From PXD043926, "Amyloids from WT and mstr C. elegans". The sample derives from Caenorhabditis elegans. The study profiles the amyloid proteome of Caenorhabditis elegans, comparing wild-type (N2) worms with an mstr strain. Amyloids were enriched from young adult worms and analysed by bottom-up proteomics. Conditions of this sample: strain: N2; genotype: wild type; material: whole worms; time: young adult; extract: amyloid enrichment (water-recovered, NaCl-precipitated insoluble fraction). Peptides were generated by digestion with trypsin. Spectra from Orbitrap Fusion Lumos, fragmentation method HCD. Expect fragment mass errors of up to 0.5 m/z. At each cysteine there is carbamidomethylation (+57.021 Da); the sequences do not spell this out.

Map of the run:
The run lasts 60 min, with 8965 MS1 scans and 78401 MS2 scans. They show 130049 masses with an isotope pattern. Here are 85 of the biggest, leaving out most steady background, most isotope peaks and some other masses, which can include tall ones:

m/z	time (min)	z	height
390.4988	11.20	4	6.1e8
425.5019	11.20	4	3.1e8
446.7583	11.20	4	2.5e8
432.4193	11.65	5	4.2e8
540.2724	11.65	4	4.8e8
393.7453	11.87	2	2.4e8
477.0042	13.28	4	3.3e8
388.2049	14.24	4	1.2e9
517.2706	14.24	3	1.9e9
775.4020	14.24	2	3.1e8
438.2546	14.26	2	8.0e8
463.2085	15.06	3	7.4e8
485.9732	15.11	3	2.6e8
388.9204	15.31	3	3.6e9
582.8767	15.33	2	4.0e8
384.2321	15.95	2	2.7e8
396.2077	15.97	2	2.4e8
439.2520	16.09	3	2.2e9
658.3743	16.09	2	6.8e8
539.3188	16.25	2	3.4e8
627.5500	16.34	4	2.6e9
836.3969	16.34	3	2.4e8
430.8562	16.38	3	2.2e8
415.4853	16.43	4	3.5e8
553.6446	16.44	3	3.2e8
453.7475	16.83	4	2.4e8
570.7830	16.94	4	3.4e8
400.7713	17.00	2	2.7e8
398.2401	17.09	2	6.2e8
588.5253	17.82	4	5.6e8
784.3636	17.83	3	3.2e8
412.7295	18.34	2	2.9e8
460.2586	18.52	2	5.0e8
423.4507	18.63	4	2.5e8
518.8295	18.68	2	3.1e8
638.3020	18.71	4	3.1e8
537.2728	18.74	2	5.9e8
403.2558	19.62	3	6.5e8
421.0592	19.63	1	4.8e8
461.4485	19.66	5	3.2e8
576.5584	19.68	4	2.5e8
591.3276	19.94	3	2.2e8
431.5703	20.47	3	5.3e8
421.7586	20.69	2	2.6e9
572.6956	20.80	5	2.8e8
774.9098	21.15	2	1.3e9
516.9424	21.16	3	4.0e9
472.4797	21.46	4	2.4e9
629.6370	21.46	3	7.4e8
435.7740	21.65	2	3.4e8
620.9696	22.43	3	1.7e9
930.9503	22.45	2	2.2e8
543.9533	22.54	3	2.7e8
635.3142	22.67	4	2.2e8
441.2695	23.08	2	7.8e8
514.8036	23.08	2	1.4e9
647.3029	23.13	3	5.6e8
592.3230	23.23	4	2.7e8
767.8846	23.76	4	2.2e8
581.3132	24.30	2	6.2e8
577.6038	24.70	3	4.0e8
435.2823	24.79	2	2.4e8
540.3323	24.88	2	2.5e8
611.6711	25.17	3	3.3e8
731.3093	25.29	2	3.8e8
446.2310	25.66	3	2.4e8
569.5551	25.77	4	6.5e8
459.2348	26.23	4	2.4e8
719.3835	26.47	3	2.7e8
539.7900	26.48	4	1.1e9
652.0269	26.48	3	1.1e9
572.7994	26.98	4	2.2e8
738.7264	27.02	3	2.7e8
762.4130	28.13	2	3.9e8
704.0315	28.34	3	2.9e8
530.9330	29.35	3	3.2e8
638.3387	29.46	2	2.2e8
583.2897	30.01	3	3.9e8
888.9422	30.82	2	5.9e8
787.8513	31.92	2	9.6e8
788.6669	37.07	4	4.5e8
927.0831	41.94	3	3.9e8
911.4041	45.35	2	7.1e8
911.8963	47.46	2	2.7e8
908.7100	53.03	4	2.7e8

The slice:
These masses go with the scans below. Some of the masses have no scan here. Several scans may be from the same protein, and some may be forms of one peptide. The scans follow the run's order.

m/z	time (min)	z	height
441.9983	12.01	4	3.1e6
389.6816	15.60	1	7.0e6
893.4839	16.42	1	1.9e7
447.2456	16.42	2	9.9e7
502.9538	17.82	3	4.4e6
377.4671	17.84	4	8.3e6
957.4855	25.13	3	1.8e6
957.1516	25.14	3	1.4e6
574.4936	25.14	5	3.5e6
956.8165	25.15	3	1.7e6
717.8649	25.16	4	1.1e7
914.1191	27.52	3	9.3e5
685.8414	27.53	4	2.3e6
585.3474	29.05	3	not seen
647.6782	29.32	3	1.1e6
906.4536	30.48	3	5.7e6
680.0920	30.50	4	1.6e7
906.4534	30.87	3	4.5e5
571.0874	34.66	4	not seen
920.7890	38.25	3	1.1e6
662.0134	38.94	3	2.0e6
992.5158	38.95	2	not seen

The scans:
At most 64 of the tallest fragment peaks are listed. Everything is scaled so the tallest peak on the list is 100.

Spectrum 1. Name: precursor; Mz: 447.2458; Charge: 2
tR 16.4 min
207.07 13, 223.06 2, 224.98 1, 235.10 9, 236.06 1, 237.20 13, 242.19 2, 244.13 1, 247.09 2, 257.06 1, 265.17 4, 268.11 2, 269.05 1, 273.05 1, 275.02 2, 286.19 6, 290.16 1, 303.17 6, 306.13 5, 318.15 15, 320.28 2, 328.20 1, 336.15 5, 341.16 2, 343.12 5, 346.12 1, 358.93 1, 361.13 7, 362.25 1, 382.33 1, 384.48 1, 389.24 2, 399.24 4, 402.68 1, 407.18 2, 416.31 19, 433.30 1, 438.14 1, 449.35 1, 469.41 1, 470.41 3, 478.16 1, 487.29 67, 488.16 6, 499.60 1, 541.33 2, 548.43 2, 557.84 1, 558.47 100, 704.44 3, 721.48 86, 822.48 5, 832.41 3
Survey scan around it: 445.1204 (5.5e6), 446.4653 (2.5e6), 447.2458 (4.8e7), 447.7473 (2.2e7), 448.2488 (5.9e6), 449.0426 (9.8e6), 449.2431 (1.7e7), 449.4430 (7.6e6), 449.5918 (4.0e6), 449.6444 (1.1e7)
Interpretation: ATYAALQR
Reliability: 0.99
Also possible: n/a
Protein: Small ribosomal subunit protein uS5 (rps-2, P51403)
Explained peaks: y2-NH3 = 286.19; y2 = 303.17; b3-H2O = 318.15; b3 = 336.15; y6^2 = 361.13; b4-H2O = 389.24; y3-NH3 = 399.24; b4 = 407.18; y3 = 416.31; y4 = 487.29; y4 13C = 488.16; y5-NH3 = 541.33; y5 = 558.47; y6-NH3 = 704.44; y6 = 721.48; y7 = 822.48

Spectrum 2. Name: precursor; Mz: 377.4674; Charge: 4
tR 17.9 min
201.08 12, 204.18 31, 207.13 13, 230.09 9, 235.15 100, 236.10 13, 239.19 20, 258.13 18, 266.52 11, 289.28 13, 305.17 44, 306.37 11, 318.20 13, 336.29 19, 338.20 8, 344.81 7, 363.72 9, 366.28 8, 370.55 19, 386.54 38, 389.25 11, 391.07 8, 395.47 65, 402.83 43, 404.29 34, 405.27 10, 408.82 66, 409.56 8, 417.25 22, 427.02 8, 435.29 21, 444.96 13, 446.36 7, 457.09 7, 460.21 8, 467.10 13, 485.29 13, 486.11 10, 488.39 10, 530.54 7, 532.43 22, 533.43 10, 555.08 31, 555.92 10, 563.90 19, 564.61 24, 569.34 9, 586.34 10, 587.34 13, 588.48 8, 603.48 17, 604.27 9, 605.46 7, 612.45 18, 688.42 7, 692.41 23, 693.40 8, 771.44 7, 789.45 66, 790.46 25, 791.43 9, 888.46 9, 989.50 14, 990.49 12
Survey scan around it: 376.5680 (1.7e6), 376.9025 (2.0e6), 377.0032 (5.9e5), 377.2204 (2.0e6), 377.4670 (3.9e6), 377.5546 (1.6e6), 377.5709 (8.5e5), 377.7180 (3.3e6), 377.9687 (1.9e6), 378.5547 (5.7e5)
Interpretation: IGLPHTVPCKVTGK
Reliability: 0.99
Also possible: n/a
Protein: Small ribosomal subunit protein uS5 (rps-2, P51403)
Explained peaks: y2 = 204.18; y3 = 305.17; y7^2 = 395.47; y4 = 404.29; y4 13C = 405.27; y8^2 = 444.96; y12^3 = 446.36; b9^2 = 488.39; y5 = 532.43; y5 13C = 533.43; y10^2 = 563.90; y11^2 = 612.45; y13-H2O^2 = 688.42; y6 = 692.41; y6 13C = 693.40; y7-H2O = 771.44; y7 = 789.45; y7 13C = 790.46; y8 = 888.46; y9 = 989.50

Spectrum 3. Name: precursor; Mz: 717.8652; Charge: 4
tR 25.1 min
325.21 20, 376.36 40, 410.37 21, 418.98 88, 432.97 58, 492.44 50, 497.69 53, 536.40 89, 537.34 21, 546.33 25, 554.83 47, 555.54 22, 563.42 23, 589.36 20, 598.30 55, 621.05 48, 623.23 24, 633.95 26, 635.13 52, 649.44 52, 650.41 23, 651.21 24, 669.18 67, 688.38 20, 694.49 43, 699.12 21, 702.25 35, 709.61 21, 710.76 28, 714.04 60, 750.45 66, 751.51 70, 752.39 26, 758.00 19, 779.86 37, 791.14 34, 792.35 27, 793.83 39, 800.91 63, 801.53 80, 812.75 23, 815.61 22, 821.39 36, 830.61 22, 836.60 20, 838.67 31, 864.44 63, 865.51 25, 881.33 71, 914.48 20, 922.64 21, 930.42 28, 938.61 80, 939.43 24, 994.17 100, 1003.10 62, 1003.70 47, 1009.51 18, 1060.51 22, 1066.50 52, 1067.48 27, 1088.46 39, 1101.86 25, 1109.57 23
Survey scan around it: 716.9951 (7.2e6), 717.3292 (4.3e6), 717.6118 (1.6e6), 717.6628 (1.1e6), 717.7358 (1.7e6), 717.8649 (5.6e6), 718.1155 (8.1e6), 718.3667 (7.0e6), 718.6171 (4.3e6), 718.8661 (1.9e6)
Interpretation: KLLHMAGIEDCYTAAKGSTATLGNFAK
Reliability: 0.99
Also possible: n/a
Protein: Small ribosomal subunit protein uS5 (rps-2, P51403)
Explained peaks: y6^2 = 325.21; b8^2 = 432.97; b4 = 492.44; y5 = 536.40; y5 13C = 537.34; b10^2 = 554.83; b17^3 = 621.05; b11^2 = 635.13; y6 = 649.44; y6 13C = 650.41; y14^2 = 669.18; b6 = 694.49; y7 = 750.45; b7 = 751.51; b7 13C = 752.39; b13-H2O^2 = 758.00; y16^2 = 800.91; y8 = 821.39; a8 = 836.60; y17^2 = 881.33; y26^3 = 914.48; y9 = 922.64; y18^2 = 938.61; y19^2 = 1003.10; y10 = 1009.51; b20^2 = 1060.51; y11 = 1066.50; y11 13C = 1067.48; y21^2 = 1088.46

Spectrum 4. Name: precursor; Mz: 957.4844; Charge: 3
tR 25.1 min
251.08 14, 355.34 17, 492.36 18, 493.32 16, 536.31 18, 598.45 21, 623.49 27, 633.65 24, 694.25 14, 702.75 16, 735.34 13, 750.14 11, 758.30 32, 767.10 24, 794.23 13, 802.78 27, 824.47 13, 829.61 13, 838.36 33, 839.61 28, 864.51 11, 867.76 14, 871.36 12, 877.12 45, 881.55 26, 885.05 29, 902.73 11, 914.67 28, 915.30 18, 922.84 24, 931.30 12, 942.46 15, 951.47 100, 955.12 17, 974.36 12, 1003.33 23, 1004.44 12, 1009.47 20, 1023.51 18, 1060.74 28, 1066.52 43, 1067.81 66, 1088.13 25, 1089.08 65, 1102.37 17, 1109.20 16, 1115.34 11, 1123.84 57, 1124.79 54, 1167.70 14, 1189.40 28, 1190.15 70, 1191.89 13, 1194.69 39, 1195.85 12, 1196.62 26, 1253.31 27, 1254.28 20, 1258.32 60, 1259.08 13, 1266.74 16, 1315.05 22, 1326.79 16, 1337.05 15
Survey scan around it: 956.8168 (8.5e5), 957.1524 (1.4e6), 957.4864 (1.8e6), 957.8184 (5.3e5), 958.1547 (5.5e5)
Interpretation: KLLHMAGIEDCYTAAKGSTATLGNFAK as its M+2 isotope
Reliability: 0.99
Also possible: n/a
Protein: Small ribosomal subunit protein uS5 (rps-2, P51403)
Explained peaks: b3 = 355.34; b4 = 492.36; y5 = 536.31; b5 = 623.49; y13^2 = 633.65; b13^2 = 767.10; b14^2 = 802.78; b15^2 = 838.36; b8 = 864.51; b18^2 = 974.36; y19^2 = 1003.33; y10 = 1009.47; y11 = 1066.52; y21^2 = 1088.13; y22^2 = 1123.84; y23^2 = 1189.40; y12 = 1194.69

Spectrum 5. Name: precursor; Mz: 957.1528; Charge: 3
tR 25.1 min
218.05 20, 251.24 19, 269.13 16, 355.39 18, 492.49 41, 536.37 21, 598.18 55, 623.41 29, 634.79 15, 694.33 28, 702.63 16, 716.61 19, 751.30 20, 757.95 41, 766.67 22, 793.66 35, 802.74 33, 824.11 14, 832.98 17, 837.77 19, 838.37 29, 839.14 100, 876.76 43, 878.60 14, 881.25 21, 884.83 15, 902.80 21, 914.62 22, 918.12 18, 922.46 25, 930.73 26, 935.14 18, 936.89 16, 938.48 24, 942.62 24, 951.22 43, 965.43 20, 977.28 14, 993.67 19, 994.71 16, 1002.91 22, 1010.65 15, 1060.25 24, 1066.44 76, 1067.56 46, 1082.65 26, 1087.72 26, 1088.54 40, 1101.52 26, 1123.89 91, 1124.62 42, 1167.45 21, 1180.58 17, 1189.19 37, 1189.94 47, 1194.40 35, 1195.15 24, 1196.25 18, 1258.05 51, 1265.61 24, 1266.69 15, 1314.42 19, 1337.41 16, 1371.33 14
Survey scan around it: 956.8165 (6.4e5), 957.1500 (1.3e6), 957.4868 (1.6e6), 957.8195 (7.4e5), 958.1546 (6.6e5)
Interpretation: KLLHMAGIEDCYTAAKGSTATLGNFAK as its M+1 isotope
Reliability: 0.99
Also possible: n/a
Protein: Small ribosomal subunit protein uS5 (rps-2, P51403)
Explained peaks: y2 = 218.05; b3 = 355.39; b4 = 492.49; y5 = 536.37; b5 = 623.41; b11^2 = 634.79; b6 = 694.33; b12^2 = 716.61; b7 = 751.30; b13-H2O^2 = 757.95; b13^2 = 766.67; b14^2 = 802.74; b15^2 = 838.37; y24^3 = 839.14; y25^3 = 876.76; y17^2 = 881.25; y9 = 922.46; b17^2 = 930.73; y18^2 = 938.48; b9 = 993.67; y19^2 = 1002.91; b20^2 = 1060.25; y11 = 1066.44; y11 13C = 1067.56; b21-H2O^2 = 1101.52; y22^2 = 1123.89; b22^2 = 1167.45; y23^2 = 1189.19; y12 = 1194.40; y24^2 = 1258.05; y13 = 1265.61; y13 13C = 1266.69; y25^2 = 1314.42

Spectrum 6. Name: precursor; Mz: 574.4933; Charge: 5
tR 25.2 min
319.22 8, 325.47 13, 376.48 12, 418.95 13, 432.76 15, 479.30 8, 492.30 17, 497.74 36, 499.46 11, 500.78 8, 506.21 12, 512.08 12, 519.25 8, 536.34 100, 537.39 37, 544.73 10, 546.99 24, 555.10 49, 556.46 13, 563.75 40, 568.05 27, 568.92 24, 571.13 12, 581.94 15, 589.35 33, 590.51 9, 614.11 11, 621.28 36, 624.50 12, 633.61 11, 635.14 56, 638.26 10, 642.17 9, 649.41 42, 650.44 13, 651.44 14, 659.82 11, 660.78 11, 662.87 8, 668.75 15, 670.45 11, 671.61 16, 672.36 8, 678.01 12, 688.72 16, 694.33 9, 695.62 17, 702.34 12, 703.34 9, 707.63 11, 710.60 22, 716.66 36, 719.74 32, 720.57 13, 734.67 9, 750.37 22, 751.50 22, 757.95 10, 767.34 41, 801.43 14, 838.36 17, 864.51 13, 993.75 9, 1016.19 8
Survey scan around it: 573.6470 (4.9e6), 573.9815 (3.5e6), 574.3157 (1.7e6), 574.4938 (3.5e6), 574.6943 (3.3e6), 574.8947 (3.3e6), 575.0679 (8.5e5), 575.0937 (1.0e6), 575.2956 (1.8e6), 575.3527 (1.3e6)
Same neutral mass as scan 3, at another charge and at about the same time. The peaks in common include that scan's b4, b7, b8^2, b10^2, b11^2, y5, y6 and y7.
Interpretation: KLLHMAGIEDCYTAAKGSTATLGNFAK
Reliability: 0.99
Also possible: n/a
Protein: Small ribosomal subunit protein uS5 (rps-2, P51403)
Explained peaks: b7^2 = 376.48; b8^2 = 432.76; y4 = 479.30; b4 = 492.30; y5-NH3 = 519.25; y5 = 536.34; y5 13C = 537.39; b10^2 = 555.10; y13^2 = 633.61; b11^2 = 635.14; y6 = 649.41; y6 13C = 650.44; b12^2 = 716.66; y15^2 = 719.74; y7 = 750.37; b7 = 751.50; b13^2 = 767.34; b8 = 864.51

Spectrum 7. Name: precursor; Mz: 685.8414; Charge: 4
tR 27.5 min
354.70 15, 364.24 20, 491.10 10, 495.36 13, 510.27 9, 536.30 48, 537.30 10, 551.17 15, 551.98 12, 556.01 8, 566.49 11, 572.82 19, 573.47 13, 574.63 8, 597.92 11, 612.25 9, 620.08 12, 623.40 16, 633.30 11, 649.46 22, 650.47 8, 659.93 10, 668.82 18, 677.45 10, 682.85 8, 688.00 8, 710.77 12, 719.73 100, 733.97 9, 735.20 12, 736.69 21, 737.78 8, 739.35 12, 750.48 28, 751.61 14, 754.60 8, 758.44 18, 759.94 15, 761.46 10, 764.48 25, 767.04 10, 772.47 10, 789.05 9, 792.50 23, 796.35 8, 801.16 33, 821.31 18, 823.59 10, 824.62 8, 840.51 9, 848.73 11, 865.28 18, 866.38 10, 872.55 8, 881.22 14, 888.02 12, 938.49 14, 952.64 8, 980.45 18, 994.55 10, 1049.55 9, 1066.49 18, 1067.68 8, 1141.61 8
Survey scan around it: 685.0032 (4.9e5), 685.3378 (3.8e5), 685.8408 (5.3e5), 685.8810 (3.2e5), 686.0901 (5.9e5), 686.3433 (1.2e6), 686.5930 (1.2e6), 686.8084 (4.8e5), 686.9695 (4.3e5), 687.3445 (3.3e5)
Compared with scan 6, this peptide measures about 128.09 Da lighter. The peaks in common include scan 6's y5, y6, y7, y13^2 and y15^2. Shifted by that mass: that scan's b4 to 364.24 (b3 here), b7 to 623.40 (b6 here).
Interpretation: LLHMAGIEDCYTAAKGSTATLGNFAK
Reliability: 0.99
Also possible: n/a
Protein: Small ribosomal subunit protein uS5 (rps-2, P51403)
Explained peaks: b3 = 364.24; b4 = 495.36; y5 = 536.30; y5 13C = 537.30; b5 = 566.49; b6 = 623.40; y13^2 = 633.30; y6 = 649.46; y6 13C = 650.47; y14^2 = 668.82; y15^2 = 719.73; y7 = 750.48; y7 13C = 751.61; y16^2 = 801.16; y8 = 821.31; y17^2 = 881.22; y18^2 = 938.49; b9 = 980.45; y11-NH3 = 1049.55; y11 = 1066.49; y11 13C = 1067.68

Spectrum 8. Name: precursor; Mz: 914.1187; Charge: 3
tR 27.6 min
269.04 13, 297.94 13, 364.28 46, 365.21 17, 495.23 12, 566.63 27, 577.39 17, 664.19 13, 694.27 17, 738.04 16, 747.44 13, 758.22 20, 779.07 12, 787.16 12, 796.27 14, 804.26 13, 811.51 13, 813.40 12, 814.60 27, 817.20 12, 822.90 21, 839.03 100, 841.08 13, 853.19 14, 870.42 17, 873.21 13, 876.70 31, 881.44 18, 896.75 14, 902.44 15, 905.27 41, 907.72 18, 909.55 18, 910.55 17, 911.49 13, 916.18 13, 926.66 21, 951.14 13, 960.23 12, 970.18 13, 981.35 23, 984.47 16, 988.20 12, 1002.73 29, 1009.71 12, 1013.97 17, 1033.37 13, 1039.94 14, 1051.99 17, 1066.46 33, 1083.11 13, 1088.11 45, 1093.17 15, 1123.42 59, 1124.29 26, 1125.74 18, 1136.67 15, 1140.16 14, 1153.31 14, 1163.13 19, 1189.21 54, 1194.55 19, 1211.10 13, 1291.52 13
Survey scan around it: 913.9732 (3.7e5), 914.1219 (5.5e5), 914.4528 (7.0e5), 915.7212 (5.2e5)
Same neutral mass as scan 7, at another charge and at about the same time. The peaks in common include scan 7's b3, b4 and y11.
Interpretation: LLHMAGIEDCYTAAKGSTATLGNFAK
Reliability: 0.99
Also possible: n/a
Protein: Small ribosomal subunit protein uS5 (rps-2, P51403)
Explained peaks: b3 = 364.28; b4 = 495.23; y24^3 = 839.03; y25^3 = 876.70; y10 = 1009.71; y11 = 1066.46; y21^2 = 1088.11; y22^2 = 1123.42; y23^2 = 1189.21; y12 = 1194.55

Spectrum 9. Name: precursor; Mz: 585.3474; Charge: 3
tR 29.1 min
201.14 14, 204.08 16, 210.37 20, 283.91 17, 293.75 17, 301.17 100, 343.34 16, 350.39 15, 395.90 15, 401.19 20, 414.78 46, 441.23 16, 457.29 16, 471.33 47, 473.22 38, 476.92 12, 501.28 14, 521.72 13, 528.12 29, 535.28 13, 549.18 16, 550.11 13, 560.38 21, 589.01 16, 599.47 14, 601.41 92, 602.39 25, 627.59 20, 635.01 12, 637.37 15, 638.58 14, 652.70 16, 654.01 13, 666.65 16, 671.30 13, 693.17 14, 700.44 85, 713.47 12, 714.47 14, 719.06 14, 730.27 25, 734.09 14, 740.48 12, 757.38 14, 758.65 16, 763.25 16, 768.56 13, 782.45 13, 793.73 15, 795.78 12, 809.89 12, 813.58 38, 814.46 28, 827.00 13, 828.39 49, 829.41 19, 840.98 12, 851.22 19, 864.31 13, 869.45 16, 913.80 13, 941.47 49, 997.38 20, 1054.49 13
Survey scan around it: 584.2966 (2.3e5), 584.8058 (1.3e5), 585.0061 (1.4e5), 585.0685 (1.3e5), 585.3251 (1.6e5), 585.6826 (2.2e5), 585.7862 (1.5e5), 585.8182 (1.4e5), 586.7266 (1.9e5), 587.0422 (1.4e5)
Interpretation: KRSEIVDILVQGLQR
Reliability: 0.99
Also possible: n/a
Protein: glutamine--fructose-6-phosphate transaminase (isomerizing) (gfat-1, Q19130)
Explained peaks: y5^2 = 301.17; b7^2 = 414.78; b8^2 = 471.33; y4 = 473.22; b4 = 501.28; b9^2 = 528.12; y5 = 601.41; y5 13C = 602.39; y11^2 = 627.59; y6 = 700.44; b6 = 713.47; y7 or y14^2 = 813.58; b7 = 828.39; b7 13C = 829.41; b8 = 941.47; b9 = 1054.49

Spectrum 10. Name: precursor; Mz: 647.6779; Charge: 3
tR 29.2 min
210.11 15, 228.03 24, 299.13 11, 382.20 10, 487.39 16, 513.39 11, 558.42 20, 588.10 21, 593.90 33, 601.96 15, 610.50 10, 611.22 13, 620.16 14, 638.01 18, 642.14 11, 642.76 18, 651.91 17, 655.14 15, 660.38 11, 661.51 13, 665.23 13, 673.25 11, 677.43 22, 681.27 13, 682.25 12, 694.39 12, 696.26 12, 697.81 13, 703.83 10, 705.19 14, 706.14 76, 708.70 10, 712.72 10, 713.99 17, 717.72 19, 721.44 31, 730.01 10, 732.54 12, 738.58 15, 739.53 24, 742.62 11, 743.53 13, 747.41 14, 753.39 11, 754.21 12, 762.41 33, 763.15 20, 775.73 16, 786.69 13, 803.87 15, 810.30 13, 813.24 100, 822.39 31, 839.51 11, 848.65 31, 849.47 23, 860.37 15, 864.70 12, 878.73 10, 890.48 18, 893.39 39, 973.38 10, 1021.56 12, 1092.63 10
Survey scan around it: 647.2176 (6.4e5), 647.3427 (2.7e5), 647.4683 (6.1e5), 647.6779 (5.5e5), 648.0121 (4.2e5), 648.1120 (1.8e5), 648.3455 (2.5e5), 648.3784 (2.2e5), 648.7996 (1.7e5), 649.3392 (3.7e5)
Against scan 1, this peptide measures about 1047.53 Da heavier. The peaks in common include that scan's y4, y5, y6 and y7.
Interpretation: GSTATLGNFAKATYAALQR
Reliability: 0.99
Also possible: n/a
Protein: Small ribosomal subunit protein uS5 (rps-2, P51403)
Explained peaks: b4-H2O = 299.13; y4 = 487.39; b6-H2O = 513.39; y5 = 558.42; y12^2 = 677.43; y13^2 = 706.14; y6 = 721.44; y14^2 = 762.41; y15^2 = 813.24; y7 = 822.39; y16^2 = 848.65; y8 = 893.39; y9 = 1021.56; y10 = 1092.63

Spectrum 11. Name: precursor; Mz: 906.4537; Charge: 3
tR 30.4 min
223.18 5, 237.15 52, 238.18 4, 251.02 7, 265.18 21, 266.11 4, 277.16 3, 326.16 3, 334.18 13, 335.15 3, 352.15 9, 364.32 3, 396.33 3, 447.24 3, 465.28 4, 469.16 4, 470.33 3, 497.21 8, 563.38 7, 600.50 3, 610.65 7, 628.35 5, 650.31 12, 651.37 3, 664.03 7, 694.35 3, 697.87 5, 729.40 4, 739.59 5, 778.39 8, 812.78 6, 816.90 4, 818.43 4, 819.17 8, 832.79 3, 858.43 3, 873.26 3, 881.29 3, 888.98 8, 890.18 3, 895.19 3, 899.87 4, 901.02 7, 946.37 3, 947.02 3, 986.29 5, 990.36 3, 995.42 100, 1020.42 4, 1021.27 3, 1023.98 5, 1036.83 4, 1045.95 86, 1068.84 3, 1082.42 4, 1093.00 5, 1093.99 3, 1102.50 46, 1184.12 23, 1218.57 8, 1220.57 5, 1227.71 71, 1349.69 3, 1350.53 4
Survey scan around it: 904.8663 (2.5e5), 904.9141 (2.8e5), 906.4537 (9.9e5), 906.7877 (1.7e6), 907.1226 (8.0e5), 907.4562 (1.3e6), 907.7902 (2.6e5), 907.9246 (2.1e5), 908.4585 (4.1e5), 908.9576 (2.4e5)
Interpretation: TYSYLTPDLWKEEALEKSPYQR
Reliability: 0.99
Also possible: n/a
Protein: Small ribosomal subunit protein uS5 (rps-2, P51403)
Explained peaks: a2 = 237.15; b2 = 265.18; b3-H2O = 334.18; b3 = 352.15; b4-H2O = 497.21; y4 = 563.38; b5 = 628.35; y5 = 650.31; y5 13C = 651.37; b6 = 729.40; y12^2 = 739.59; y6 = 778.39; y14^2 = 888.98; y16^2 = 995.42; y17^2 = 1045.95; y18^2 = 1102.50; y20-NH3^2 or y20-H2O^2 = 1218.57; y10 = 1220.57; y11 = 1349.69

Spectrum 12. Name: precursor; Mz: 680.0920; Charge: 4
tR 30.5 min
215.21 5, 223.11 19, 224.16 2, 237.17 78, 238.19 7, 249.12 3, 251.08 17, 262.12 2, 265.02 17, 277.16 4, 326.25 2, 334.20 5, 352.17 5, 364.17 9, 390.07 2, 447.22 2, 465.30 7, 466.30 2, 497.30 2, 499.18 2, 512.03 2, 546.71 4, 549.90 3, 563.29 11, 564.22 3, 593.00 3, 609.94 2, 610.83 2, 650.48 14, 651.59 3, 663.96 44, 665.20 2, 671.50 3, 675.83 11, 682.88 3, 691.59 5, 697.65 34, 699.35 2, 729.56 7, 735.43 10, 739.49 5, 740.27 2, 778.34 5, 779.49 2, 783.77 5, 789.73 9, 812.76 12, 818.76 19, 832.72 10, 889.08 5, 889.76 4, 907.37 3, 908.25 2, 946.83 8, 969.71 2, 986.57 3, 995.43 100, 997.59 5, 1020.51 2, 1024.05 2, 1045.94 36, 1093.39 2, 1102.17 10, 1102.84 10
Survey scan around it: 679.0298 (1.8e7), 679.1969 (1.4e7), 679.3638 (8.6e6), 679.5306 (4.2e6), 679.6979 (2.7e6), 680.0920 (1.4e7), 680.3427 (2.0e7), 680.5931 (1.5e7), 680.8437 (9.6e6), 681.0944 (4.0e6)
Same neutral mass as scan 11, in a different charge state and at about the same time. The peaks in common include scan 11's y4, y5, y6, y12^2, y14^2, y16^2, y17^2 and y18^2.
Interpretation: TYSYLTPDLWKEEALEKSPYQR
Reliability: 0.99
Also possible: n/a
Protein: Small ribosomal subunit protein uS5 (rps-2, P51403)
Explained peaks: a2 = 237.17; b2 = 265.02; b3-H2O = 334.20; b3 = 352.17; y4 = 563.29; y4 13C = 564.22; y5 = 650.48; y5 13C = 651.59; y16^3 = 663.96; y17^3 = 697.65; y18^3 = 735.43; y12^2 = 739.49; y6 = 778.34; y6 13C = 779.49; y19^3 = 789.73; y20-H2O^3 or y20-NH3^3 = 812.76; y20^3 = 818.76; y13^2 = 832.72; y14^2 = 889.08; y7 = 907.37; y16^2 = 995.43; y8 = 1020.51; y17^2 = 1045.94; y18^2 = 1102.17

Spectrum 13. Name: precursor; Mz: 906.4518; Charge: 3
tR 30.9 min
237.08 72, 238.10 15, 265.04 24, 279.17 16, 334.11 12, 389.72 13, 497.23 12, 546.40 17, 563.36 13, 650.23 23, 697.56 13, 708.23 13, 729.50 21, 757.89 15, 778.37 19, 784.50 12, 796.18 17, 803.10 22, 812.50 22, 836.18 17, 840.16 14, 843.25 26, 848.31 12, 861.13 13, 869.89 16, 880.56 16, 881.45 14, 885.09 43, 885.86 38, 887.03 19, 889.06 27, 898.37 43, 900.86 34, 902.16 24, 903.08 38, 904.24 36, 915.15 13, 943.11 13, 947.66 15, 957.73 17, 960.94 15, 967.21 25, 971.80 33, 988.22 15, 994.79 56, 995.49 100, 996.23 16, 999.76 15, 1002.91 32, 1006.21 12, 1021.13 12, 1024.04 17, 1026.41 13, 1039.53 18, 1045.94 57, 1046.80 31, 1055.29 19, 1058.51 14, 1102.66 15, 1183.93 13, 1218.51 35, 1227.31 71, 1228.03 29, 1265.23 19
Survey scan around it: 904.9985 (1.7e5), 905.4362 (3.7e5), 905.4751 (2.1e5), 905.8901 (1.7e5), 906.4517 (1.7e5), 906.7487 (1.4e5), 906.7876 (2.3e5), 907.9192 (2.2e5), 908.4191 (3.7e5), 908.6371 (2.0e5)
Same neutral mass as scan 12, at another charge and at about the same time. Shared peaks include scan 12's b2, y4, y5, y6, y14^2, y16^2, y17^2 and y17^3.
Interpretation: TYSYLTPDLWKEEALEKSPYQR
Reliability: 0.90
Also possible: n/a
Protein: Small ribosomal subunit protein uS5 (rps-2, P51403)
Explained peaks: a2 = 237.08; b2 = 265.04; b3-H2O = 334.11; y6^2 = 389.72; b4-H2O = 497.23; y4 = 563.36; y5 = 650.23; y17^3 = 697.56; y6 = 778.37; y14^2 = 889.06; y16^2 = 995.49; y17^2 = 1045.94; y19^2 = 1183.93; y20^2 = 1227.31

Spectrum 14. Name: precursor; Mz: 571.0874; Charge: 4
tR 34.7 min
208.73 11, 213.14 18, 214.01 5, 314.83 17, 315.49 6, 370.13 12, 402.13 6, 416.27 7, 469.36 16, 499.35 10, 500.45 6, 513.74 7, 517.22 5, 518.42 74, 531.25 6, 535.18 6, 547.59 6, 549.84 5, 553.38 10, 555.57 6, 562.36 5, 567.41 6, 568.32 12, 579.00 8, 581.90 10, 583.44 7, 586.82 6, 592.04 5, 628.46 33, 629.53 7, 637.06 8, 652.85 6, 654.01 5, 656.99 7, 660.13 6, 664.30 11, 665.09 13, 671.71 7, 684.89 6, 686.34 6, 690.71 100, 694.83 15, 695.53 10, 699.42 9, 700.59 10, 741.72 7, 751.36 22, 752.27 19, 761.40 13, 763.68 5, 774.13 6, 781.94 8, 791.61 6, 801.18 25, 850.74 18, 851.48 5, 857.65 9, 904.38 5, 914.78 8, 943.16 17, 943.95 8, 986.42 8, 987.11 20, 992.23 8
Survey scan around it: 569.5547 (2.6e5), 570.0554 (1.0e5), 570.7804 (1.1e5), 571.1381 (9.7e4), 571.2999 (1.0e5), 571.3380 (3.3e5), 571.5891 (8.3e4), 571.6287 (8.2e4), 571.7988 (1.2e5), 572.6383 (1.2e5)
Interpretation: VLPSGQVVLGGIKEYLPDIKR
Reliability: 0.99
Also possible: n/a
Protein: glutamine--fructose-6-phosphate transaminase (isomerizing) (gfat-1, Q19130)
Explained peaks: y3^2 = 208.73; b2 = 213.14; y5^2 = 314.83; y3 = 416.27; y4 = 531.25; y5 = 628.46; y5 13C = 629.53; b7-NH3 = 664.30; y19^3 = 690.71; y12^2 = 694.83; y13^2 = 751.36; y14^2 = 801.18; y15^2 = 850.74; y7 = 904.38; y16^2 = 914.78; y17^2 = 943.16

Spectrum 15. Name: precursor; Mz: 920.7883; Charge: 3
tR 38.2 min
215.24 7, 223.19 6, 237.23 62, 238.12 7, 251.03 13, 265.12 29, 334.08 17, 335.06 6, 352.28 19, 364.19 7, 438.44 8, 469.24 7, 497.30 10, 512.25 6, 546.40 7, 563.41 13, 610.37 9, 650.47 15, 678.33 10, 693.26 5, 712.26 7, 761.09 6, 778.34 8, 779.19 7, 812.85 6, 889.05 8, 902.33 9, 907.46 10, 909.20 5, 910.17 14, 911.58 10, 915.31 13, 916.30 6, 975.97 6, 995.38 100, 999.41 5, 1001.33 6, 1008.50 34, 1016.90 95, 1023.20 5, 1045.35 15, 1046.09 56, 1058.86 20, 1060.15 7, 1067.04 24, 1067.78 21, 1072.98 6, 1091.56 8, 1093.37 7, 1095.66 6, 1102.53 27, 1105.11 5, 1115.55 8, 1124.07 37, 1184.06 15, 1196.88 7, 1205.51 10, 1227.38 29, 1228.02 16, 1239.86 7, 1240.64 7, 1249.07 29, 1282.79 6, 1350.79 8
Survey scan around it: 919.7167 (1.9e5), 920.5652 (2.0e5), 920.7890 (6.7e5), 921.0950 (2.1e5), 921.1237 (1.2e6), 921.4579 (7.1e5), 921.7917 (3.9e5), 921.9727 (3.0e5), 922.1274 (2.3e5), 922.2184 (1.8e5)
Compared with scan 11, this peptide measures about 43.00 Da heavier. Shared peaks include scan 11's b2, b3, y4, y5 and y6. Shifted by that mass, divided by the ion's charge: scan 11's y12^2 to 761.09, y16^2 to 1016.90, y17^2 to 1067.04, y18^2 to 1124.07.
Interpretation: TYSYLTPDLWK(carb)EEALEKSPYQR
Reliability: 0.80
Also possible: n/a
Protein: Small ribosomal subunit protein uS5 (rps-2, P51403), if the peptide is right
Explained peaks: a2 = 237.23; b2 = 265.12; b3-H2O = 334.08; b3 = 352.28; b4-H2O = 497.30; y4 = 563.41; b5-H2O = 610.37; y5 = 650.47; y16^3 = 678.33; y12^2 = 761.09; y6 = 778.34; y7 = 907.46; y16^2 = 1016.90; y17^2 = 1067.04; y9 = 1091.56; y18^2 = 1124.07; y19^2 = 1205.51; y20-H2O^2 = 1239.86; y20^2 = 1249.07

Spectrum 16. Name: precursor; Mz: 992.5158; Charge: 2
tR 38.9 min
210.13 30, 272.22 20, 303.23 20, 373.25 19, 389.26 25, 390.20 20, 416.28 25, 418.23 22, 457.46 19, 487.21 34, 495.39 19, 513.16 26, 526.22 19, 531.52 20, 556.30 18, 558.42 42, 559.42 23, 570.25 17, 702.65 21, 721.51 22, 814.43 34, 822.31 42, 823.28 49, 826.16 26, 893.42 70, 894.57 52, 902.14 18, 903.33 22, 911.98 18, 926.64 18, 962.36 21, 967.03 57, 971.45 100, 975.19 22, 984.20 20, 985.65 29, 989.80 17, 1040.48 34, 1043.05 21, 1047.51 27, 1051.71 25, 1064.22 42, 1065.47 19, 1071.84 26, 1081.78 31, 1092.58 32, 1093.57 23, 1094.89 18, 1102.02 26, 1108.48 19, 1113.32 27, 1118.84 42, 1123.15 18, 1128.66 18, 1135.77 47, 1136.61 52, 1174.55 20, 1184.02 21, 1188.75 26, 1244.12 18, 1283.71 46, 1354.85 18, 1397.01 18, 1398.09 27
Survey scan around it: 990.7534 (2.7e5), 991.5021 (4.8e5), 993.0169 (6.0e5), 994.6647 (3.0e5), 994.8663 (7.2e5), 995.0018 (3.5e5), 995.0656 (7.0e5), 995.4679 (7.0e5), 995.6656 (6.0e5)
Compared with scan 10, the neutral mass is about 43.01 Da heavier. Recurring here: scan 10's y4, y5, y6, y7 and y8. Moved by the same mass: that scan's y9 to 1064.22, y10 to 1135.77.
Interpretation: GSTATLGNFAK(carb)ATYAALQR
Reliability: 0.90
Also possible: n/a
Protein: Small ribosomal subunit protein uS5 (rps-2, P51403)
Explained peaks: y2 = 303.23; y3 = 416.28; b5 = 418.23; y4 = 487.21; b6-H2O = 513.16; y5 = 558.42; b7-H2O = 570.25; y6 = 721.51; y7 = 822.31; y8 = 893.42; b10-NH3 = 903.33; y9-NH3 = 1047.51; y9 = 1064.22; y10 = 1135.77

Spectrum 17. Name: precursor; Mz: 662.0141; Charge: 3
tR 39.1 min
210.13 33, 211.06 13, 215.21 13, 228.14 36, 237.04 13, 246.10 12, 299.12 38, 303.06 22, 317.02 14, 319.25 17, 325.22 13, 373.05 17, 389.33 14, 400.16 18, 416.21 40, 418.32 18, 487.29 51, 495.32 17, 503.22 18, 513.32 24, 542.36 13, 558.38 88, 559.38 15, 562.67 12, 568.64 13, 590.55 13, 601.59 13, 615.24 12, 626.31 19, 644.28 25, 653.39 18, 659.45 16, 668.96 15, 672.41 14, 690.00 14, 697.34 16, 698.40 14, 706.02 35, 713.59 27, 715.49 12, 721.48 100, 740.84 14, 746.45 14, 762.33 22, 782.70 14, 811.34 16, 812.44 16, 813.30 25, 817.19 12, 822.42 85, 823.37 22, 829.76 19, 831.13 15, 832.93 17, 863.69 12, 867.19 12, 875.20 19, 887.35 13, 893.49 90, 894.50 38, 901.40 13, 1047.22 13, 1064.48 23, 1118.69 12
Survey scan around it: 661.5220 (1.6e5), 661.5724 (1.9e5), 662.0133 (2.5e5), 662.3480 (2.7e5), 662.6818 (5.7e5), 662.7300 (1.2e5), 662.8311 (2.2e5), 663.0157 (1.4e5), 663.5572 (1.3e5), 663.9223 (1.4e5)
The same neutral mass as scan 16, at another charge and at about the same time. Recurring here: that scan's y2, y3, y4, y5, y6, y7, y8 and y9.
Interpretation: GSTATLGNFAK(carb)ATYAALQR
Reliability: 0.90
Also possible: n/a
Protein: Small ribosomal subunit protein uS5 (rps-2, P51403)
Explained peaks: b3-H2O = 228.14; b3 = 246.10; b4-H2O = 299.12; y2 = 303.06; b5-H2O = 400.16; y3 = 416.21; b5 = 418.32; y4 = 487.29; a6 = 503.22; y5 = 558.38; y5 13C = 559.38; y10^2 = 568.64; y6 = 721.48; y7 = 822.42; y7 13C = 823.37; y8 = 893.49; y8 13C = 894.50; y9 = 1064.48

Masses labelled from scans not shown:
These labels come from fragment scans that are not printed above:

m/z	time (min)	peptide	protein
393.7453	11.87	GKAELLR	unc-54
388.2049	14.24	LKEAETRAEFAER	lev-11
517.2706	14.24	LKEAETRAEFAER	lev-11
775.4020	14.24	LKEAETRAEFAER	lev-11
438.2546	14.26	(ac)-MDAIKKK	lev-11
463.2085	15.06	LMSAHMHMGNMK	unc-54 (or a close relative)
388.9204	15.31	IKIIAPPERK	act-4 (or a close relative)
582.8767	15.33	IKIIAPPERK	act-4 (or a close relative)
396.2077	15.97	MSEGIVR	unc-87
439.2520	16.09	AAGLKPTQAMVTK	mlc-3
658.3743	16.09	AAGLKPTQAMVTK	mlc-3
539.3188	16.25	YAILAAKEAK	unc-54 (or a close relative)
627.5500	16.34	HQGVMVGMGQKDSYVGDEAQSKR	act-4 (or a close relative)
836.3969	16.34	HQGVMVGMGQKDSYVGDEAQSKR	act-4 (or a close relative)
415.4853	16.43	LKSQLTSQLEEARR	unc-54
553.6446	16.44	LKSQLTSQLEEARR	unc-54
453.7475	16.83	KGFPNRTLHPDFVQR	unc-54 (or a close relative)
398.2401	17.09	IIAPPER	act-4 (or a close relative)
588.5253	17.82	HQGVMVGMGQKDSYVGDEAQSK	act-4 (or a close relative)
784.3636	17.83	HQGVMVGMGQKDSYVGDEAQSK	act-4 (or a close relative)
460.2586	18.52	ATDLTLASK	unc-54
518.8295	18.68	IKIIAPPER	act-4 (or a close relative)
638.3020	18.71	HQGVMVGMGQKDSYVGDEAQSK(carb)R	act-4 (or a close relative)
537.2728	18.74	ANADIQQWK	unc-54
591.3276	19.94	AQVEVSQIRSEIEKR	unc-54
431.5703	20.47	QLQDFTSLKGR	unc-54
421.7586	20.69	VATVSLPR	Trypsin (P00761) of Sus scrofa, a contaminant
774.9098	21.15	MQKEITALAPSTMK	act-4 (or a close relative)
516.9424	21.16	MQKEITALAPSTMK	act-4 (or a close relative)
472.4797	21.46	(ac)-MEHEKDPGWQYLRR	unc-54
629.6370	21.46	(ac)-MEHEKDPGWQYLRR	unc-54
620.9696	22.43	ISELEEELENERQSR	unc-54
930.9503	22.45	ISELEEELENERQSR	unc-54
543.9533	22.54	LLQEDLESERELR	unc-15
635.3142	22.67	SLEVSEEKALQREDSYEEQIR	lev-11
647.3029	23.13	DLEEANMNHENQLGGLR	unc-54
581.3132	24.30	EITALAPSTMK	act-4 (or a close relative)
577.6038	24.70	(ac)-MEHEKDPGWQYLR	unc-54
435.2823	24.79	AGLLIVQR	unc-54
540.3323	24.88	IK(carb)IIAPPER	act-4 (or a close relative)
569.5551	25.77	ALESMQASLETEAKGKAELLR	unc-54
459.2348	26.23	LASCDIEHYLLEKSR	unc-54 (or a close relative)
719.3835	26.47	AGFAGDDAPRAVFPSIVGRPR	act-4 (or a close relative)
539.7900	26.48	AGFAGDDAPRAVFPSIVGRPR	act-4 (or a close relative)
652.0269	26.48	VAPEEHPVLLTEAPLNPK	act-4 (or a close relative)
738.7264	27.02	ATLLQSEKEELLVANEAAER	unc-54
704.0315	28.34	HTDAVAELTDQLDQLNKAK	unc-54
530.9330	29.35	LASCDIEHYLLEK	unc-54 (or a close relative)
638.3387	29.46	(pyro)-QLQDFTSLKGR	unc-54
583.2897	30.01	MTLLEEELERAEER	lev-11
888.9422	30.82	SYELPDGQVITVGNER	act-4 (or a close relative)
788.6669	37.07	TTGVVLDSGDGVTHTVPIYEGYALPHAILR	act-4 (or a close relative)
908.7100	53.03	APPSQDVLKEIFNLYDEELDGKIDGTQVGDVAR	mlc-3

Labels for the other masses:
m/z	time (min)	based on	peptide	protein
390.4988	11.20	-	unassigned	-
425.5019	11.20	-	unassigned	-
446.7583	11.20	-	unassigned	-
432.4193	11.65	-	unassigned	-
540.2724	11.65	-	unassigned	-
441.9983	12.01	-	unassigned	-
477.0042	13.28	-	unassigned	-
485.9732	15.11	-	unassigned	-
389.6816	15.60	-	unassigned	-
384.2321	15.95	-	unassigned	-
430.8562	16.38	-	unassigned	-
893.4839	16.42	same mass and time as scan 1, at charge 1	ATYAALQR	rps-2
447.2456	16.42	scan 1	ATYAALQR	rps-2
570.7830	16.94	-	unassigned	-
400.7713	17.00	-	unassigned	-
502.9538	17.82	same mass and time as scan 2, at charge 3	IGLPHTVPCKVTGK	rps-2
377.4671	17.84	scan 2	IGLPHTVPCKVTGK	rps-2
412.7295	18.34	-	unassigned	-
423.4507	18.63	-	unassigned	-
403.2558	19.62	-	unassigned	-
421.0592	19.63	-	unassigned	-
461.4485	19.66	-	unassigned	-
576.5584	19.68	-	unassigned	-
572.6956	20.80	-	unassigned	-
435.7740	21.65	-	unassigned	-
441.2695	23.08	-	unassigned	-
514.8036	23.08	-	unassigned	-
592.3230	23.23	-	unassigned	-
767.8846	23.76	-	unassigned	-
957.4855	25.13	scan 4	KLLHMAGIEDCYTAAKGSTATLGNFAK as its M+2 isotope	rps-2
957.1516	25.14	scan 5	KLLHMAGIEDCYTAAKGSTATLGNFAK as its M+1 isotope	rps-2
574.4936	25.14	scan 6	KLLHMAGIEDCYTAAKGSTATLGNFAK	rps-2
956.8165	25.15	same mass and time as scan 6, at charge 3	KLLHMAGIEDCYTAAKGSTATLGNFAK	rps-2
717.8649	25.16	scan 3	KLLHMAGIEDCYTAAKGSTATLGNFAK	rps-2
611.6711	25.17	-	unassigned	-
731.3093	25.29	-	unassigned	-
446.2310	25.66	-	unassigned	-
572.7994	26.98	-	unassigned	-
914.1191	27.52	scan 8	LLHMAGIEDCYTAAKGSTATLGNFAK	rps-2
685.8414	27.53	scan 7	LLHMAGIEDCYTAAKGSTATLGNFAK	rps-2
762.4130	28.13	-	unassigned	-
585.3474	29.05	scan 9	KRSEIVDILVQGLQR	gfat-1
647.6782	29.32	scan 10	GSTATLGNFAKATYAALQR	rps-2
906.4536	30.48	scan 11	TYSYLTPDLWKEEALEKSPYQR	rps-2
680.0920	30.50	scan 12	TYSYLTPDLWKEEALEKSPYQR	rps-2
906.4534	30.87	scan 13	TYSYLTPDLWKEEALEKSPYQR	rps-2
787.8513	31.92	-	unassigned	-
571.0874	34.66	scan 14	VLPSGQVVLGGIKEYLPDIKR	gfat-1
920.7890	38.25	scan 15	TYSYLTPDLWK(carb)EEALEKSPYQR (uncertain)	rps-2, if the peptide is right
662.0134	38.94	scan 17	GSTATLGNFAK(carb)ATYAALQR	rps-2
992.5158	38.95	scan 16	GSTATLGNFAK(carb)ATYAALQR	rps-2
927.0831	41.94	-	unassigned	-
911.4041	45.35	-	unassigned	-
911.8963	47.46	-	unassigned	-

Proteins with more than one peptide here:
- Scans 1, 2, 3, 4, 5, 6, 7, 8, 10, 11, 12, 13, 16 and 17: 6 peptides of Small ribosomal subunit protein uS5 (rps-2, P51403). These scans cover residues 170-183 and 208-264 of its 272 residues. Scan 15 may belong here too.
- Scans 9 and 14: 2 peptides of glutamine--fructose-6-phosphate transaminase (isomerizing) (gfat-1, Q19130). These scans cover residues 15-29 and 388-408 of its 725 residues.